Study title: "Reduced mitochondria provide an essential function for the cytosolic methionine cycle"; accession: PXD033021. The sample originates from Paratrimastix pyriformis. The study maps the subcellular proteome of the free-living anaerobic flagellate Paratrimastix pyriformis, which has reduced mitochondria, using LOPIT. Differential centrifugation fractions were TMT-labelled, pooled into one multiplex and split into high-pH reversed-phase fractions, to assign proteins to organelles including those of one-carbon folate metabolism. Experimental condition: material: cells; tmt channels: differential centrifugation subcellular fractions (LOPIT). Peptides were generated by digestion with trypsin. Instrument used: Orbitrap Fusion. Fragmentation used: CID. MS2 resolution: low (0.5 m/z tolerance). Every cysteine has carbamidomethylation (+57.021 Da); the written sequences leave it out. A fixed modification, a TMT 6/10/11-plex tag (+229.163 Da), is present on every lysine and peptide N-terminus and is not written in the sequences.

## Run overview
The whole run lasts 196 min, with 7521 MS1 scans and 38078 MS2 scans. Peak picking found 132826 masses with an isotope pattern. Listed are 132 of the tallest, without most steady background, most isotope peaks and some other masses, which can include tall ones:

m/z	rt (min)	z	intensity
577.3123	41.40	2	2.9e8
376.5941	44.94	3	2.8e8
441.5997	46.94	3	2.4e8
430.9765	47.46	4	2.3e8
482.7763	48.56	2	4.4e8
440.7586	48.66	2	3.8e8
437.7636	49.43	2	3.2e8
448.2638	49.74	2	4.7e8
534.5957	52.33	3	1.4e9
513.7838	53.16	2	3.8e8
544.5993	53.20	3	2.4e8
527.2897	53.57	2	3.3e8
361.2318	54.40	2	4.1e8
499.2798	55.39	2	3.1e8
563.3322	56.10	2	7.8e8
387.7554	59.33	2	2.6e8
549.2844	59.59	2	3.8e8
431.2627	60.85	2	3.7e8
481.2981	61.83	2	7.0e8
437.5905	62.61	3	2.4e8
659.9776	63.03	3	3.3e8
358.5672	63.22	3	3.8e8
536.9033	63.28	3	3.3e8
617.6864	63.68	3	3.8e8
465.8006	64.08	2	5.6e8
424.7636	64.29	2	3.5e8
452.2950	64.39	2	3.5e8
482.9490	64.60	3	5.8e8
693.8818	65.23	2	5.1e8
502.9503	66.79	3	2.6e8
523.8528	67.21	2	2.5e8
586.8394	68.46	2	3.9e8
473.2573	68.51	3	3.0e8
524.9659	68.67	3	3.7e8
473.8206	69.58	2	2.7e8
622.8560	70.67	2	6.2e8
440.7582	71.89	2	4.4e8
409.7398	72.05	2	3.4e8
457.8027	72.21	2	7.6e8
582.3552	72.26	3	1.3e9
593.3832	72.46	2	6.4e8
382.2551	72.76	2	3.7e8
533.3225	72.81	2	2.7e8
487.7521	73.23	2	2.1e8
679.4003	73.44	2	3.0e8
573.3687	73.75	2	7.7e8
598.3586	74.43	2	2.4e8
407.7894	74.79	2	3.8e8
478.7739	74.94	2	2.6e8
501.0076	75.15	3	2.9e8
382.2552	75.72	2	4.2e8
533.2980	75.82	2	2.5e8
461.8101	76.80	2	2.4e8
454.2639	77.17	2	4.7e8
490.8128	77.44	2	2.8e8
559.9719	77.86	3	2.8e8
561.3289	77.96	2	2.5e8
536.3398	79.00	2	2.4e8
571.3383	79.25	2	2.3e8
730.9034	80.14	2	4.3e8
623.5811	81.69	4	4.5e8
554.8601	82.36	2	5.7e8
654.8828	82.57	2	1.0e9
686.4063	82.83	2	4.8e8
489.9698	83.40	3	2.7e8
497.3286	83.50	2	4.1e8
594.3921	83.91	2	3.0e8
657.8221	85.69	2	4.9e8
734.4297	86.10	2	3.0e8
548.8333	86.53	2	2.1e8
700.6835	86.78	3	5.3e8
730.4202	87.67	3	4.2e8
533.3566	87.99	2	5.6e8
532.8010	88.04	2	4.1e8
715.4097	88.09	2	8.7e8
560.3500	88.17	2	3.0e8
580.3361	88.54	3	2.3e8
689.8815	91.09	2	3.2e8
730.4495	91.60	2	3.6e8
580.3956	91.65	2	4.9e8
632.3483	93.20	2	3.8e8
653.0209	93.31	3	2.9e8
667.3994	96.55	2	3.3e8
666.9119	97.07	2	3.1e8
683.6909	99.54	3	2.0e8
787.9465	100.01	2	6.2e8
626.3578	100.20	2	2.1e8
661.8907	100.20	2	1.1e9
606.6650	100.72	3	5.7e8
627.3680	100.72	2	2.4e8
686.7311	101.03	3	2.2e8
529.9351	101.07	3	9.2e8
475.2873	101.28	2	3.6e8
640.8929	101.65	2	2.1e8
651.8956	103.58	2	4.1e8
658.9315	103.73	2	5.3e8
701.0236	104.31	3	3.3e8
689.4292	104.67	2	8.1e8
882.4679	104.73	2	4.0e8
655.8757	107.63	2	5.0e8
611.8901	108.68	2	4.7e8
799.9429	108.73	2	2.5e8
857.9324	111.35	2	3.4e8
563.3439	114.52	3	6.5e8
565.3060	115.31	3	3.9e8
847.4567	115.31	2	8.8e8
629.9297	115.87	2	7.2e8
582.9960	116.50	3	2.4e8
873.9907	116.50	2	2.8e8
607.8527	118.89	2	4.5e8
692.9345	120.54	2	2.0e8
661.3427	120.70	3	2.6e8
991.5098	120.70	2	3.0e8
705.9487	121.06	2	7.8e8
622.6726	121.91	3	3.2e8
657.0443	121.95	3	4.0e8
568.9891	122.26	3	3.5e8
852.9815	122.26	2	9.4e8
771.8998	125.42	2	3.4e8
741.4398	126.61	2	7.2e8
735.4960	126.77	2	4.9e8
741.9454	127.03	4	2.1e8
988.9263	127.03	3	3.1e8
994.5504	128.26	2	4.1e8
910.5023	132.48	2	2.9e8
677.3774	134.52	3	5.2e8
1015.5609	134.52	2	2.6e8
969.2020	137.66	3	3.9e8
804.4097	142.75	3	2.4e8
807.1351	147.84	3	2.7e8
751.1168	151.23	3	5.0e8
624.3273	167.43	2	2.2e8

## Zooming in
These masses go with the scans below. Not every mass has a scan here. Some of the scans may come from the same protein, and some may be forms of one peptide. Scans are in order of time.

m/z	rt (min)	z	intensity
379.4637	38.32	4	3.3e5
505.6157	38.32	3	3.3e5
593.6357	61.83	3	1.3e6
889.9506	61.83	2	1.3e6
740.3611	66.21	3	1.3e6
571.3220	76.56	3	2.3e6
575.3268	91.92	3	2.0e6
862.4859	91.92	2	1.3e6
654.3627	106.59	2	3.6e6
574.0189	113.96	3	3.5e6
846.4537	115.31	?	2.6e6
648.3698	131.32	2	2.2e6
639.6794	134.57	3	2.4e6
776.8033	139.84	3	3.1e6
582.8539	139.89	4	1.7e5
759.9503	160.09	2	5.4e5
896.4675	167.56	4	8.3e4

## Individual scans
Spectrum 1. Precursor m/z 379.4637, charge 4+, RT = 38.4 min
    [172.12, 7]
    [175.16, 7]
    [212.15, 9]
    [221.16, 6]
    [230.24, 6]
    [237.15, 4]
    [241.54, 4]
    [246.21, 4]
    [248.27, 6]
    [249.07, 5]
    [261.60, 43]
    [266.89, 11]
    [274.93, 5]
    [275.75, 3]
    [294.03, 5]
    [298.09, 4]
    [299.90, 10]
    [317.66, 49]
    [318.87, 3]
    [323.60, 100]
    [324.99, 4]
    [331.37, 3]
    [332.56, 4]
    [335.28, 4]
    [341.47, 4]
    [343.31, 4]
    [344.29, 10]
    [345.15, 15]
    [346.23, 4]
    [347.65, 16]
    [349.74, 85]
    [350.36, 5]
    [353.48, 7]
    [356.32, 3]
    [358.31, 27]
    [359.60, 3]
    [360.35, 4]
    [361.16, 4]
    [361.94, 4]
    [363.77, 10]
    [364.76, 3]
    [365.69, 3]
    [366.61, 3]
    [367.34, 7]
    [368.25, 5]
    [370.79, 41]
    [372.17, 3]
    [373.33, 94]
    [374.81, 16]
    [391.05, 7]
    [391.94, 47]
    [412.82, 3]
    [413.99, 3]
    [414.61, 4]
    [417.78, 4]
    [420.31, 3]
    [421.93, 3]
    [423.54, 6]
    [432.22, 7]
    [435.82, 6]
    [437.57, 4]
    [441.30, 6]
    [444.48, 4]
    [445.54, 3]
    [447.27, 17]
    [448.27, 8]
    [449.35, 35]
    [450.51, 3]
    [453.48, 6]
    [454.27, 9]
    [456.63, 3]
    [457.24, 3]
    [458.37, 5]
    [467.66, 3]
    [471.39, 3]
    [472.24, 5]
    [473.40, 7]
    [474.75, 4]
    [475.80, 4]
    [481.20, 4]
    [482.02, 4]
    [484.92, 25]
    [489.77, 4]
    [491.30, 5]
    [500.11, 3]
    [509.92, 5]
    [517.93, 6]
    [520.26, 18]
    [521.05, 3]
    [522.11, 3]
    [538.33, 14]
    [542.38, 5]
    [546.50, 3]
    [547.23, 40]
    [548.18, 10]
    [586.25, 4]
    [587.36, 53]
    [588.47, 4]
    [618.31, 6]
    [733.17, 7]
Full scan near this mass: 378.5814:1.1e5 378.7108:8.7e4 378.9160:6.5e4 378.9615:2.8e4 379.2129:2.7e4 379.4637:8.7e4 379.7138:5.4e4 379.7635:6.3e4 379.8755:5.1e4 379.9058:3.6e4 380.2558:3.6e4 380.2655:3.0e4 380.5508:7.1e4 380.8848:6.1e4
Proposed peptide: DSDADHLKR (confident, 99%)
Source protein: RING-type domain-containing protein (PAPYR_2627, A0ABQ8UUW8)
Peak labels: 175.16: y1, 266.89: y2++, 391.94: y4++, 261.60: y4+++, 449.35: y5++, 299.90: y5+++, 484.92: y6++, 345.15: b1, 432.22: b2, 547.23: b3, 618.31: b4, 358.31: b5-H2O++, 323.60: y6+++ or y3++, 548.18: b3 isotope

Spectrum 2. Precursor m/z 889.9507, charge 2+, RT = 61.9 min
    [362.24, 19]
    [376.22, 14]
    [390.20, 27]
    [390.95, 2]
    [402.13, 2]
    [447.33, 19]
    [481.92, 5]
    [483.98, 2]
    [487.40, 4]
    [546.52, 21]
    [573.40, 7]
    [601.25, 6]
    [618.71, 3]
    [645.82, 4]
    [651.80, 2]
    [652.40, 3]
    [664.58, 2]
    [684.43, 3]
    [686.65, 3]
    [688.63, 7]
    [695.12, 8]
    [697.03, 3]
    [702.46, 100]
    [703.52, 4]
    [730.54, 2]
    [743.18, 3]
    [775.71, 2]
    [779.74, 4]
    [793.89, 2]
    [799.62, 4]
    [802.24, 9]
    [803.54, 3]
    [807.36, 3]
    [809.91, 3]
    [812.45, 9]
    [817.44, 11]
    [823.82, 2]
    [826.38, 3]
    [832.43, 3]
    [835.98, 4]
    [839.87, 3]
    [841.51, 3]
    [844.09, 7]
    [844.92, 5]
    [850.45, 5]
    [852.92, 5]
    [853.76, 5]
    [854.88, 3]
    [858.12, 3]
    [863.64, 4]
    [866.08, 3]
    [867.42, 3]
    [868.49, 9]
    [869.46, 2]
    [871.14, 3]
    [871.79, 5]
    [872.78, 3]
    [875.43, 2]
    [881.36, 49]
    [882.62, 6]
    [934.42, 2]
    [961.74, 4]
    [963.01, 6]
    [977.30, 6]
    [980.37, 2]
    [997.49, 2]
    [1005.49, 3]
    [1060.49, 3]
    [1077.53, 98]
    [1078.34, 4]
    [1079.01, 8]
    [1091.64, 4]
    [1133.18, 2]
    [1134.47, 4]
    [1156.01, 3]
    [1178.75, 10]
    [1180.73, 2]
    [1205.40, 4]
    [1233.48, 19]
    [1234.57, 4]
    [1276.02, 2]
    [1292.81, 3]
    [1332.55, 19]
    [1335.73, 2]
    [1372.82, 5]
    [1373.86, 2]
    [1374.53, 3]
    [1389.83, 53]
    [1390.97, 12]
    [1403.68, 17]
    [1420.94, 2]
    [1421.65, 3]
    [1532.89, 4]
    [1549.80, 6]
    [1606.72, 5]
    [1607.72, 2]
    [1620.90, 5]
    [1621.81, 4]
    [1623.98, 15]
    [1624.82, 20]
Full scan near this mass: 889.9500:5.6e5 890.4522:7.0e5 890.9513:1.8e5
Proposed peptide: CPNSNCDGVVAK (confident, 99%)
Source protein: RING-type domain-containing protein (PAPYR_2627, A0ABQ8UUW8)
Peak labels: 376.22: y1, 447.33: y2, 702.46: y5, 817.44: y6, 1091.64: y8, 1178.75: y9, 1292.81: y10, 1389.83: y11, 390.20: b1, 487.40: b2, 601.25: b3, 802.24: b5, 1077.53: b7, 1134.47: b8, 1233.48: b9, 1332.55: b10, 1403.68: b11, 684.43: y5-H2O, 1060.49: b7-NH3, 362.24: a1, 573.40: a3, 546.52: y3 or y8++, 881.36: precursor-H2O++, 703.52: y5 isotope, 1078.34: b7 isotope, 1234.57: b9 isotope, 1390.97: y11 isotope

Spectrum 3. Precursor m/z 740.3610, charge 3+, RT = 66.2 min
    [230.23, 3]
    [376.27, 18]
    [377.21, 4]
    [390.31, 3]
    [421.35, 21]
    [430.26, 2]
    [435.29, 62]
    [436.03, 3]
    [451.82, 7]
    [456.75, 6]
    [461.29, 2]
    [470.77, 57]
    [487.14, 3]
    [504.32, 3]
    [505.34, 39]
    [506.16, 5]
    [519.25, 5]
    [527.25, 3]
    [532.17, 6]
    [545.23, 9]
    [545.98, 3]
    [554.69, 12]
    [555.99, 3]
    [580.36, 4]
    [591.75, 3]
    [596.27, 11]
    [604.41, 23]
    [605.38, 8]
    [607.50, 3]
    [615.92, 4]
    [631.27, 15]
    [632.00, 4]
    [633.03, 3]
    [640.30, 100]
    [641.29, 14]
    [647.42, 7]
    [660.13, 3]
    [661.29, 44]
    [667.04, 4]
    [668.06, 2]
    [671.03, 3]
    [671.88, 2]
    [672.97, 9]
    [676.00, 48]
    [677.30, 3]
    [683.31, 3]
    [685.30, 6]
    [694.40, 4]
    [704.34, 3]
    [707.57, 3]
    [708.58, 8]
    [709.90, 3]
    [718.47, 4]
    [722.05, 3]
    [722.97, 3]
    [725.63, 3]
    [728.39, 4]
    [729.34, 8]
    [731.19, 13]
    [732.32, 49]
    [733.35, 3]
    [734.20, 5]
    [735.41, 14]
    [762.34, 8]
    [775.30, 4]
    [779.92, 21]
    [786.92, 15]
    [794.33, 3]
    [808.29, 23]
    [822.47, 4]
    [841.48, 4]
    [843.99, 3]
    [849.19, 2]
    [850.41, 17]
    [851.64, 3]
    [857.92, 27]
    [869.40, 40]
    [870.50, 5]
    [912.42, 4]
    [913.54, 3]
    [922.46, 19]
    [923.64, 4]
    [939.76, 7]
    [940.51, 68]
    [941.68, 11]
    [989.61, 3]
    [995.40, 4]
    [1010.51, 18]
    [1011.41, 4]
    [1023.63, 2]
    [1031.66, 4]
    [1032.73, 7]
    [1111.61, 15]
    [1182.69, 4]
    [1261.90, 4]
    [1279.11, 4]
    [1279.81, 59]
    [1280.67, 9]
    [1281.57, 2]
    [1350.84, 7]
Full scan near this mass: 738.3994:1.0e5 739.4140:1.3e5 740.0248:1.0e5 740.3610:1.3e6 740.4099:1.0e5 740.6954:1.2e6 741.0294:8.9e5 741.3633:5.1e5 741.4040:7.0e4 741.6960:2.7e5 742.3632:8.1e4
Proposed peptide: CAAEAHAPATCDMVEK (confident, 99%)
Source protein: RBR-type E3 ubiquitin transferase (PAPYR_10359, A0ABQ8UBV6)
Peak labels: 376.27: y1, 505.34: y2, 604.41: y3, 735.41: y4, 850.41: y5, 1010.51: y6, 1111.61: y7, 1182.69: y8, 591.75: y8++, 1279.81: y9, 640.30: y9++, 676.00: y10++, 779.92: y12++, 390.31: b1, 461.29: b2, 661.29: b4, 732.32: b5, 869.40: b6, 435.29: b6++, 940.51: b7, 470.77: b7++, 519.25: b8++, 554.69: b9++, 685.30: b11++, 808.29: b13++, 857.92: b14++, 631.27: y9-H2O++, 596.27: b10-H2O++, 504.32: a3, 922.46: b7-H2O or b15++, 377.21: y1 isotope, 506.16: y2 isotope, 733.35: b5 isotope, 870.50: b6 isotope, 941.68: b7 isotope, 1011.41: y6 isotope, 1280.67: y9 isotope

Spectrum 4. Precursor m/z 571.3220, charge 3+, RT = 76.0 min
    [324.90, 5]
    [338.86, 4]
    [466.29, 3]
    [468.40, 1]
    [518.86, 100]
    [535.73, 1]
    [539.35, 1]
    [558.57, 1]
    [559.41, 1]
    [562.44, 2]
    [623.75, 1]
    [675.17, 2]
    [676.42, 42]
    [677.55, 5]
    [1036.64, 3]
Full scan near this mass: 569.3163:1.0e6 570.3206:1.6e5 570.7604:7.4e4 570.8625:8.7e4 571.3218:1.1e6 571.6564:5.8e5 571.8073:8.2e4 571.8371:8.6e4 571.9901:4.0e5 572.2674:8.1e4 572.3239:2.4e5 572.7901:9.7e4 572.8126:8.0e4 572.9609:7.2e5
Proposed peptide: VHPLPPDCVPPVR (probable, 90%)
Source protein: RING-type domain-containing protein (PAPYR_2627, A0ABQ8UUW8)
Peak labels: 468.40: y4, 1036.64: y9, 518.86: y9++, 466.29: b2, 676.42: b4, 338.86: b4++, 677.55: b4 isotope

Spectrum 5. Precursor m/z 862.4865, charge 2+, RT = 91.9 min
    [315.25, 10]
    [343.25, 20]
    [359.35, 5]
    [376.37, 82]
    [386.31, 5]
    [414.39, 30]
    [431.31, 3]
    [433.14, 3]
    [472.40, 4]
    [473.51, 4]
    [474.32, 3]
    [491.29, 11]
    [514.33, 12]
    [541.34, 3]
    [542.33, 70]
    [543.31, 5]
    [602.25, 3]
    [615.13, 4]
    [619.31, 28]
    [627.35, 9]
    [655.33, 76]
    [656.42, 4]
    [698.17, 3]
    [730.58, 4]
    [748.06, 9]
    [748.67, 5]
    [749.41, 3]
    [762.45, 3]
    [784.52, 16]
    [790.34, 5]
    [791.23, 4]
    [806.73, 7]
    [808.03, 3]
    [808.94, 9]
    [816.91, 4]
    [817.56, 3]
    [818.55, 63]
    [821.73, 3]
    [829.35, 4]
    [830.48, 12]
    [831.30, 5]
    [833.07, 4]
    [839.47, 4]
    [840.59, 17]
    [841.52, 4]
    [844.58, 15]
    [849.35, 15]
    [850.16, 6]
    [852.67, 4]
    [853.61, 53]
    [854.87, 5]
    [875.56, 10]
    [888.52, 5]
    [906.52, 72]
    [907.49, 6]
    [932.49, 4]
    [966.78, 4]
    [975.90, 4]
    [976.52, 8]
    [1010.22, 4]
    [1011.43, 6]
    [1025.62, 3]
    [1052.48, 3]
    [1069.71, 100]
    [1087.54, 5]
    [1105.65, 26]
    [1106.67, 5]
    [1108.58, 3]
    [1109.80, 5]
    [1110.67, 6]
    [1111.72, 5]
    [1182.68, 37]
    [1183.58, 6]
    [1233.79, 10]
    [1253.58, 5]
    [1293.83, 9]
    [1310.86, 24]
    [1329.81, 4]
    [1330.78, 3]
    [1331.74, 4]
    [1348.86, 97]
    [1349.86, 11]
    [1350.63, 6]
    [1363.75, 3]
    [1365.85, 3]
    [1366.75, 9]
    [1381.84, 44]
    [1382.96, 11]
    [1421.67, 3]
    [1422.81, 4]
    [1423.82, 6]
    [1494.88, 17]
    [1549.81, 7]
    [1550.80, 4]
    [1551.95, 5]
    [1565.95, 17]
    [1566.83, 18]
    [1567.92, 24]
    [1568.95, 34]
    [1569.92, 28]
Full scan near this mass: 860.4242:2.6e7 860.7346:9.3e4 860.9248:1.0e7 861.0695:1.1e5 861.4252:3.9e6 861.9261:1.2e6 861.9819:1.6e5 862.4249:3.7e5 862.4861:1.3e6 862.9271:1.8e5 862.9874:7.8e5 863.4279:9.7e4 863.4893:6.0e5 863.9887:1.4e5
Proposed peptide: LAQIYGTEQDK (confident, 99%)
Source protein: Splicing factor U2af 38 kDa subunit (PAPYR_5106, A0ABQ8UJR6)
Peak labels: 376.37: y1, 491.29: y2, 619.31: y3, 849.35: y5, 906.52: y6, 1069.71: y7, 1182.68: y8, 1310.86: y9, 1381.84: y10, 343.25: b1, 414.39: b2, 542.33: b3, 655.33: b4, 818.55: b5, 875.56: b6, 976.52: b7, 1105.65: b8, 1233.79: b9, 1348.86: b10, 359.35: y1-NH3, 888.52: y6-H2O, 1052.48: y7-NH3, 1293.83: y9-NH3, 1363.75: y10-H2O, 1087.54: b8-H2O, 1331.74: b10-NH3, 315.25: a1, 386.31: a2, 514.33: a3, 627.35: a4, 853.61: precursor-H2O++, 543.31: b3 isotope, 656.42: b4 isotope, 850.16: y5 isotope, 907.49: y6 isotope, 1106.67: b8 isotope, 1183.58: y8 isotope, 1349.86: b10 isotope, 1382.96: y10 isotope

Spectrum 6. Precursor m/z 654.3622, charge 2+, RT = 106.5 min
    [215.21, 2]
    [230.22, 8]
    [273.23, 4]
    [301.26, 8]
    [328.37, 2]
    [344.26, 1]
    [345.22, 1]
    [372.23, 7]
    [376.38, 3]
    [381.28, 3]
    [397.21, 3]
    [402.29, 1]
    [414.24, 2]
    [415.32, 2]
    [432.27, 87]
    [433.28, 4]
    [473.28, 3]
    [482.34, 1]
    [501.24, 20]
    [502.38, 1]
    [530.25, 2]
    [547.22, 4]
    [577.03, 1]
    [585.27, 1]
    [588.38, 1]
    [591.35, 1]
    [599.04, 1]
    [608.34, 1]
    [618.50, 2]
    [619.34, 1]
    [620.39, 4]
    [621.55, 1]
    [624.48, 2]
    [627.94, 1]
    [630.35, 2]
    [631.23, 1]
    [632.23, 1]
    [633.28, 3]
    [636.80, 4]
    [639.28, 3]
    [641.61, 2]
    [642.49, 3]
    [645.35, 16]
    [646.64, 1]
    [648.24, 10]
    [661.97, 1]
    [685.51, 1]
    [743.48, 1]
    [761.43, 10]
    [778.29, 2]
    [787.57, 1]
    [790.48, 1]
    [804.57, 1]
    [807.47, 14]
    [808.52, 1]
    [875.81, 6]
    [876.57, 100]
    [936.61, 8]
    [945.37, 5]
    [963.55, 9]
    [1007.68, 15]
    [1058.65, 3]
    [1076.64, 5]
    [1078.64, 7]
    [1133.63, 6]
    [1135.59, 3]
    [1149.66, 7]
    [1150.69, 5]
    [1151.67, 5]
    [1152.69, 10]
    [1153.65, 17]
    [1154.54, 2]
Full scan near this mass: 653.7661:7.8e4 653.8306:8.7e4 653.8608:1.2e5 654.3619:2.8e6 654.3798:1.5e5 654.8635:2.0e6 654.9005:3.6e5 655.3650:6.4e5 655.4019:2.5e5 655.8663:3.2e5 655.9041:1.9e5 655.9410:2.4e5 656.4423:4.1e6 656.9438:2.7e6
Proposed peptide: AAEFIDSLGR (confident, 99%)
Source protein: RING-type domain-containing protein (PAPYR_2627, A0ABQ8UUW8)
Peak labels: 432.27: y4, 547.22: y5, 807.47: y7, 936.61: y8, 1007.68: y9, 301.26: b1, 372.23: b2, 501.24: b3, 648.24: b4, 761.43: b5, 876.57: b6, 963.55: b7, 1076.64: b8, 1133.63: b9, 215.21: y2-NH3, 414.24: y4-H2O, 642.49: y6-H2O, 1058.65: b8-H2O, 273.23: a1, 473.28: a3, 620.39: a4, 645.35: precursor-H2O++, 433.28: y4 isotope, 502.38: b3 isotope, 808.52: y7 isotope

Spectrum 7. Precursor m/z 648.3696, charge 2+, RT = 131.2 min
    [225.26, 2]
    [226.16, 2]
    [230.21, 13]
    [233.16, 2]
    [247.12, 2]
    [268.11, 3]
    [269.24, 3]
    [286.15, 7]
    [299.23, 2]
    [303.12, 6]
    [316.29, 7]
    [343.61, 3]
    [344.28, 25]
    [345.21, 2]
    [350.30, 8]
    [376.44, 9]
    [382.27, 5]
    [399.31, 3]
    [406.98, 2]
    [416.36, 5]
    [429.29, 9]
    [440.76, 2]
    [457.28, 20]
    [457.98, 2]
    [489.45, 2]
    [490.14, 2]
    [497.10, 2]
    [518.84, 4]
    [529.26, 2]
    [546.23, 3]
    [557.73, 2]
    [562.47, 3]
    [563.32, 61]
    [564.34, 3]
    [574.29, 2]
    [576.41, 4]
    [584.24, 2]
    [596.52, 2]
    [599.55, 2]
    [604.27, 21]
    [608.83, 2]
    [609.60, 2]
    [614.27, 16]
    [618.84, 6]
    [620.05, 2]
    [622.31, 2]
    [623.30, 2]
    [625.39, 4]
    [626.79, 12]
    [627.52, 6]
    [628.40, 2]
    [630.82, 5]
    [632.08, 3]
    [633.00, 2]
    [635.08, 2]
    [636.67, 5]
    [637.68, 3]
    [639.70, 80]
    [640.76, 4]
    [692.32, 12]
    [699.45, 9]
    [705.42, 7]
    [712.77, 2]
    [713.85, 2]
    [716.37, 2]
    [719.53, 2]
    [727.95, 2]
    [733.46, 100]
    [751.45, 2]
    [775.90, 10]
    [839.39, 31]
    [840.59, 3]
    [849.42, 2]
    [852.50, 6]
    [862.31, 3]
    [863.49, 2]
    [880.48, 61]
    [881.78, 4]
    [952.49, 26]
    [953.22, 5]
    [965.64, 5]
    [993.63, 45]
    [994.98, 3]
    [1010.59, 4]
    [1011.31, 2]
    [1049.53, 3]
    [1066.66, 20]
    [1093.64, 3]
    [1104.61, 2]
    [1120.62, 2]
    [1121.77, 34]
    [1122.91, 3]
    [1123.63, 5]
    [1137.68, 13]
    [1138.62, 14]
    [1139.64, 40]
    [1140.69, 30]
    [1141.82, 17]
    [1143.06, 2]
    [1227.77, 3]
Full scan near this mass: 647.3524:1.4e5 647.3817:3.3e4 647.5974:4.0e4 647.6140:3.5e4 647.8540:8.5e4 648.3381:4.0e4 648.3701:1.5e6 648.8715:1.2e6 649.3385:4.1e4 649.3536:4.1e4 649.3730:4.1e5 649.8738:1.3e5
Proposed peptide: NLFEFLQR (confident, 99%)
Source protein: RBR-type E3 ubiquitin transferase (PAPYR_10359, A0ABQ8UBV6)
Peak labels: 303.12: y2, 416.36: y3, 563.32: y4, 692.32: y5, 839.39: y6, 952.49: y7, 344.28: b1, 457.28: b2, 604.27: b3, 733.46: b4, 880.48: b5, 993.63: b6, 1121.77: b7, 286.15: y2-NH3, 399.31: y3-NH3, 716.37: b4-NH3, 1104.61: b7-NH3, 316.29: a1, 429.29: a2, 576.41: a3, 705.42: a4, 852.50: a5, 1093.64: a7, 639.70: precursor-H2O++, 564.34: y4 isotope, 840.59: y6 isotope, 1122.91: b7 isotope

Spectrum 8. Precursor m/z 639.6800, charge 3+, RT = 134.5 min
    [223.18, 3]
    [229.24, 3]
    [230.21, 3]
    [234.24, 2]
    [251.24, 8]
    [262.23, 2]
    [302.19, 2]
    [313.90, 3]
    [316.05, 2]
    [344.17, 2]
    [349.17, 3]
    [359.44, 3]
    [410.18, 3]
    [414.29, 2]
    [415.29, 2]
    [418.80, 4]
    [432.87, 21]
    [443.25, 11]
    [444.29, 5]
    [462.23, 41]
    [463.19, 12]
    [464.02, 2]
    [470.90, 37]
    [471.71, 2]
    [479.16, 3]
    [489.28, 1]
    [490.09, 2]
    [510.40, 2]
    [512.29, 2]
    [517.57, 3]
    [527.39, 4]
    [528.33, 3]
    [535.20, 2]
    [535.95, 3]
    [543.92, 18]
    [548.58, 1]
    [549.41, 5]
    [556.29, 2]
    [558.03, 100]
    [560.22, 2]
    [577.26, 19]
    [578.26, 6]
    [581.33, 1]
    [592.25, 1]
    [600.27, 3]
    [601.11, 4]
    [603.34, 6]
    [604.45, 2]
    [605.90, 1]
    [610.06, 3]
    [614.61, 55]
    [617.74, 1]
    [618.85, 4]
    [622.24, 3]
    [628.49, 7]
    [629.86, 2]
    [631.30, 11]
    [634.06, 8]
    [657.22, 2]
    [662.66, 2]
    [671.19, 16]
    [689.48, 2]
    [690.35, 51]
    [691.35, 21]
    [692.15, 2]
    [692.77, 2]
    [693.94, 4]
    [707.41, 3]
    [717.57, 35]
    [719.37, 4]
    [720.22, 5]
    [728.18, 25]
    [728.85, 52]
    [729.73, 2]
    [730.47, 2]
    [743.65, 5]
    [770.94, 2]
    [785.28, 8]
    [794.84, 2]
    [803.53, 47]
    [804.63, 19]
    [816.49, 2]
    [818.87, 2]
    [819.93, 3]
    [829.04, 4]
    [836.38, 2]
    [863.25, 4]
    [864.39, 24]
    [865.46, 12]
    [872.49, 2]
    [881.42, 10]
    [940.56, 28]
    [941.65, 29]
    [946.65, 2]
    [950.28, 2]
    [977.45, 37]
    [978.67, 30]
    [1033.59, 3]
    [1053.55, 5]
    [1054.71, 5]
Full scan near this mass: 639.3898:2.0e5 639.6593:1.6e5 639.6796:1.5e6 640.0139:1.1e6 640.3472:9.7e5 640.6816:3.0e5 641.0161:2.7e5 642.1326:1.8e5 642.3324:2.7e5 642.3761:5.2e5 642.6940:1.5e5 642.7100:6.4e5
Proposed peptide: GGVCNFLHLLDISSR (confident, 99%)
Source protein: Splicing factor U2af 38 kDa subunit (PAPYR_5106, A0ABQ8UJR6)
Peak labels: 349.17: y3, 462.23: y4, 577.26: y5, 690.35: y6, 803.53: y7, 940.56: y8, 470.90: y8++, 1053.55: y9, 527.39: y9++, 443.25: b3, 603.34: b4, 864.39: b6, 977.45: b7, 558.03: b8++, 614.61: b9++, 671.19: b10++, 728.85: b11++, 560.22: y5-NH3, 432.87: b6++ or y11-H2O+++, 463.19: y4 isotope, 578.26: y5 isotope, 604.45: b4 isotope, 691.35: y6 isotope, 804.63: y7 isotope, 865.46: b6 isotope

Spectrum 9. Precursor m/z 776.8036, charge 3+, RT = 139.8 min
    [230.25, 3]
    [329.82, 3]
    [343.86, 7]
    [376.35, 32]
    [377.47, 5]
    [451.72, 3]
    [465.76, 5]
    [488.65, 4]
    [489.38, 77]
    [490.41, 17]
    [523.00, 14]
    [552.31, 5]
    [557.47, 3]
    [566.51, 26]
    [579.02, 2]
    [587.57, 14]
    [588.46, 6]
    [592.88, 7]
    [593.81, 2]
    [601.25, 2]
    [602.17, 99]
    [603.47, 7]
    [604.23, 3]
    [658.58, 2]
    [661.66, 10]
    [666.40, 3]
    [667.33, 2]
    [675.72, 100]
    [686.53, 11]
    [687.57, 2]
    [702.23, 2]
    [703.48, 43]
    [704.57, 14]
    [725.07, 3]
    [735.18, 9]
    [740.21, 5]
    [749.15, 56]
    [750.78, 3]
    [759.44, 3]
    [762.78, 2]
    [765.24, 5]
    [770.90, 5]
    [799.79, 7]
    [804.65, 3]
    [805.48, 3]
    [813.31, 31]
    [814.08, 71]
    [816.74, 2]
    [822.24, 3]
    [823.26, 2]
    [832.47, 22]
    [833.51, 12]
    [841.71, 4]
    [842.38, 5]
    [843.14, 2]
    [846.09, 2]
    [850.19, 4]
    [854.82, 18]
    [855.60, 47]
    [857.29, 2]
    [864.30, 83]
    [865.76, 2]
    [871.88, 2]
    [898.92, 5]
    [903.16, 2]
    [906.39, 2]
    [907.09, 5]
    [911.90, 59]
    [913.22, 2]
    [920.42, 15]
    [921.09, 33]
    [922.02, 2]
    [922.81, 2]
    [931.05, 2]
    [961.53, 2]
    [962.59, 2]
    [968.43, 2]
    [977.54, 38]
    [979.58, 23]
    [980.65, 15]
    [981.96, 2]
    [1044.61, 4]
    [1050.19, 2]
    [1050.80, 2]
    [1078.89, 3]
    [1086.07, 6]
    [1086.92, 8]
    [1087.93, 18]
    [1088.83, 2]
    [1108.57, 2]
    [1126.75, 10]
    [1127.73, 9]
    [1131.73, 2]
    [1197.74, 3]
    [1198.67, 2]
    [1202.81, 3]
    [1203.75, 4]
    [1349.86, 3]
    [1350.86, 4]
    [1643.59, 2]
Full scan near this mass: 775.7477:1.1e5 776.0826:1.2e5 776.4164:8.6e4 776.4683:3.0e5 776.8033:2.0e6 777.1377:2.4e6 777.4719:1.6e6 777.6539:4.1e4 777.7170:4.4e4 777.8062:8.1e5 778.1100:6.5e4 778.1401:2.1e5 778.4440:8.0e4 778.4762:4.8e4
Proposed peptide: KVPFNSAFFETILK (confident, 99%)
Source protein: RING-type domain-containing protein (PAPYR_2627, A0ABQ8UUW8)
Peak labels: 376.35: y1, 489.38: y2, 703.48: y4, 832.47: y5, 979.58: y6, 1126.75: y7, 1197.74: y8, 587.57: b1, 686.53: b2, 465.76: b4++, 1044.61: b5, 523.00: b5++, 1131.73: b6, 566.51: b6++, 1202.81: b7, 602.17: b7++, 1349.86: b8, 675.72: b8++, 749.15: b9++, 813.31: b10++, 864.30: b11++, 920.42: b12++, 977.54: b13++, 961.53: y6-H2O, 592.88: b7-H2O++, 666.40: b8-H2O++, 854.82: b11-H2O++, 377.47: y1 isotope, 490.41: y2 isotope, 588.46: b1 isotope, 687.57: b2 isotope, 704.57: y4 isotope, 833.51: y5 isotope, 962.59: y6-H2O isotope, 980.65: y6 isotope, 1198.67: y8 isotope

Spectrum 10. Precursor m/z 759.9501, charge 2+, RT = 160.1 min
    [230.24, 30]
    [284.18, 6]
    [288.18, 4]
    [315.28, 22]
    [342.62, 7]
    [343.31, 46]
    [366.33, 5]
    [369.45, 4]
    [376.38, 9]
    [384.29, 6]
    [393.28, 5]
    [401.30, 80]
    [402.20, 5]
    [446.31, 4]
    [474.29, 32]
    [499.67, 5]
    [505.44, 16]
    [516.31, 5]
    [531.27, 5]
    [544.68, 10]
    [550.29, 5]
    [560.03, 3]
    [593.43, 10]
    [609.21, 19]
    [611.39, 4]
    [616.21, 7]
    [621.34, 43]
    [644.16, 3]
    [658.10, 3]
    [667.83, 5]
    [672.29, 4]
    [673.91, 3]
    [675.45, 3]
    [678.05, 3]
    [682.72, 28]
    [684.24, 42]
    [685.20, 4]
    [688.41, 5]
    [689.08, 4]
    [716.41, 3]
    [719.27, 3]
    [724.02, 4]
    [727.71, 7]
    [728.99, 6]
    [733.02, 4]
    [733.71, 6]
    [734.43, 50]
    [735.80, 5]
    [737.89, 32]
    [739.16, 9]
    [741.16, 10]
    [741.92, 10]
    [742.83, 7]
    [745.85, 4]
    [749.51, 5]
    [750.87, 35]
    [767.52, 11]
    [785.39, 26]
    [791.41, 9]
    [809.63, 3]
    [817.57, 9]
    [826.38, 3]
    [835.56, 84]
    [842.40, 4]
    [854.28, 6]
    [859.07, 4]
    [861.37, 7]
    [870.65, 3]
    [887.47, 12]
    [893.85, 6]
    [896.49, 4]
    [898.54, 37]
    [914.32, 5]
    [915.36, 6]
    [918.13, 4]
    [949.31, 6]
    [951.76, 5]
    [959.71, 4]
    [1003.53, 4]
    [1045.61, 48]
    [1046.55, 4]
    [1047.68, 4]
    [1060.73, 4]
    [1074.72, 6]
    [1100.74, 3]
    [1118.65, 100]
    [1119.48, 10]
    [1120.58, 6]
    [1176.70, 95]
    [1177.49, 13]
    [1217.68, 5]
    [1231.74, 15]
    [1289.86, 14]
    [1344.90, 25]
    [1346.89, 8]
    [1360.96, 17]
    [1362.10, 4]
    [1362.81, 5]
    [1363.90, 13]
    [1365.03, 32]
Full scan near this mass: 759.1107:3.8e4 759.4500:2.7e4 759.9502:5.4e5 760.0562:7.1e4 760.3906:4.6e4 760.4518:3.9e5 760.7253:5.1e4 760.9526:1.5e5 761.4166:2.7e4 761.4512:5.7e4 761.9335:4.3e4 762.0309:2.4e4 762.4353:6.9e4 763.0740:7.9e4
Proposed peptide: IMFLTPADLLR (confident, 99%)
Source protein: RING-type domain-containing protein (PAPYR_2627, A0ABQ8UUW8)
Peak labels: 288.18: y2, 401.30: y3, 516.31: y4, 684.24: y6, 785.39: y7, 393.28: y7++, 898.54: y8, 1045.61: y9, 1176.70: y10, 343.31: b1, 474.29: b2, 621.34: b3, 734.43: b4, 835.56: b5, 1003.53: b7, 1118.65: b8, 1231.74: b9, 1344.90: b10, 767.52: y7-H2O, 716.41: b4-H2O, 817.57: b5-H2O, 315.28: a1, 446.31: a2, 593.43: a3, 750.87: precursor-H2O++, 402.20: y3 isotope, 685.20: y6 isotope, 1046.55: y9 isotope, 1119.48: b8 isotope

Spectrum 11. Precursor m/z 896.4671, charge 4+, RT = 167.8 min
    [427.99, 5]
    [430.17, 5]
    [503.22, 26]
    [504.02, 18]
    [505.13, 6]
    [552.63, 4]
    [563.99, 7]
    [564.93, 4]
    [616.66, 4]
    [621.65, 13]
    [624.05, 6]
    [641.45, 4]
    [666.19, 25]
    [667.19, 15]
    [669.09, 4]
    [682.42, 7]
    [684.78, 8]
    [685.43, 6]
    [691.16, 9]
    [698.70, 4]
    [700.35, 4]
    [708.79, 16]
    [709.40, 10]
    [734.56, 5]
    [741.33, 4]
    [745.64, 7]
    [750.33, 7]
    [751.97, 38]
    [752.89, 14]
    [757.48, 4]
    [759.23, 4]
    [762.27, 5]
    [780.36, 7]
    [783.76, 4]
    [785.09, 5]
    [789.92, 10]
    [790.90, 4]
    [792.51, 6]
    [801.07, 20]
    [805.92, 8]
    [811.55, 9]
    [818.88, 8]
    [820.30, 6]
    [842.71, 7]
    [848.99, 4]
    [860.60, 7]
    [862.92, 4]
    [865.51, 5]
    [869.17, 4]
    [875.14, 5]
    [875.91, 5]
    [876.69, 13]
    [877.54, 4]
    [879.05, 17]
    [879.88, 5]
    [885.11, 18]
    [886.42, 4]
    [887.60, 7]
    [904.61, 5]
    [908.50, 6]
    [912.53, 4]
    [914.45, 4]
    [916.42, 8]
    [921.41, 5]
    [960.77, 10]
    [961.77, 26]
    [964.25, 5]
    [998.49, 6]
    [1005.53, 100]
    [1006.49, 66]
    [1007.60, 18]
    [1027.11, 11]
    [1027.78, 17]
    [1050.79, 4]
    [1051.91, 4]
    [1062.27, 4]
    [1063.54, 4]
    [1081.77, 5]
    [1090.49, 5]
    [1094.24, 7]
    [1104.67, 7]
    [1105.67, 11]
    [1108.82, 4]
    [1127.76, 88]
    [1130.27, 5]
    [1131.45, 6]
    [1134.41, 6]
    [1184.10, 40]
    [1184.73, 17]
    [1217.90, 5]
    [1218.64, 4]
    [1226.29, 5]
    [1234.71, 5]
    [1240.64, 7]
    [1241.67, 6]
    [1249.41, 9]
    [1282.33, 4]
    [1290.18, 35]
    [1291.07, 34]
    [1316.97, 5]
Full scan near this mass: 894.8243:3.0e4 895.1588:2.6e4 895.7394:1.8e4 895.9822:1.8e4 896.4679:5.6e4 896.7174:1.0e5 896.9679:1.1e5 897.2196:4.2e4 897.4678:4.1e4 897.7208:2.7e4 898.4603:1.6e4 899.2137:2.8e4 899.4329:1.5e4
Proposed peptide: DLNQGIADALSATHLGDMAELLVPELPHEGAR (probable, 95%)
Source protein: RING-type domain-containing protein (PAPYR_2627, A0ABQ8UUW8)
Peak labels: 1005.53: y9, 503.22: y9++, 1104.67: y10, 700.35: b4, 757.48: b5, 1240.64: b10, 818.88: b14++, 961.77: b17++, 1027.11: b18++, 666.19: y6 or y12++, 1006.49: y9 isotope, 1241.67: b10 isotope

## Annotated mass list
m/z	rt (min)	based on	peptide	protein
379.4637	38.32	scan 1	DSDADHLKR	RING-type domain-containing protein (A0ABQ8UUW8)
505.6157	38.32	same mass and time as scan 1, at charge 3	DSDADHLKR	RING-type domain-containing protein (A0ABQ8UUW8)
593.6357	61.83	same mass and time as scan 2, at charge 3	CPNSNCDGVVAK	RING-type domain-containing protein (A0ABQ8UUW8)
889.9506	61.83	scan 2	CPNSNCDGVVAK	RING-type domain-containing protein (A0ABQ8UUW8)
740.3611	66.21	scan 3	CAAEAHAPATCDMVEK	RBR-type E3 ubiquitin transferase (A0ABQ8UBV6)
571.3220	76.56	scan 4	VHPLPPDCVPPVR	RING-type domain-containing protein (A0ABQ8UUW8)
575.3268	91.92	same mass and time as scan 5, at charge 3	LAQIYGTEQDK	Splicing factor U2af 38 kDa subunit (A0ABQ8UJR6)
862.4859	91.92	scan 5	LAQIYGTEQDK	Splicing factor U2af 38 kDa subunit (A0ABQ8UJR6)
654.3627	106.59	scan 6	AAEFIDSLGR	RING-type domain-containing protein (A0ABQ8UUW8)
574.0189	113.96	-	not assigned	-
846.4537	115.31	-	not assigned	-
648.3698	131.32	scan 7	NLFEFLQR	RBR-type E3 ubiquitin transferase (A0ABQ8UBV6)
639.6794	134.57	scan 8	GGVCNFLHLLDISSR	Splicing factor U2af 38 kDa subunit (A0ABQ8UJR6)
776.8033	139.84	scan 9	KVPFNSAFFETILK	RING-type domain-containing protein (A0ABQ8UUW8)
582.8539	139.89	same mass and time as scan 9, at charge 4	KVPFNSAFFETILK	RING-type domain-containing protein (A0ABQ8UUW8)
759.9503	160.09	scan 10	IMFLTPADLLR	RING-type domain-containing protein (A0ABQ8UUW8)
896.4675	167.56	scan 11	DLNQGIADALSATHLGDMAELLVPELPHEGAR	RING-type domain-containing protein (A0ABQ8UUW8)

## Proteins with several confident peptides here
- Scans 1, 2, 4, 6, 9, 10 and 11: 7 peptides of RING-type domain-containing protein (PAPYR_2627, A0ABQ8UUW8). These scans cover residues 37-50, 360-370, 554-562, 861-892, 943-955, 1193-1202 and 1502-1513 of its 2011 residues.
- Scans 3 and 7: 2 peptides of RBR-type E3 ubiquitin transferase (PAPYR_10359, A0ABQ8UBV6). These scans cover residues 227-242 and 409-416 of its 465 residues.
- Scans 5 and 8: 2 peptides of Splicing factor U2af 38 kDa subunit (PAPYR_5106, A0ABQ8UJR6). These scans cover residues 5-15 and 165-179 of its 312 residues.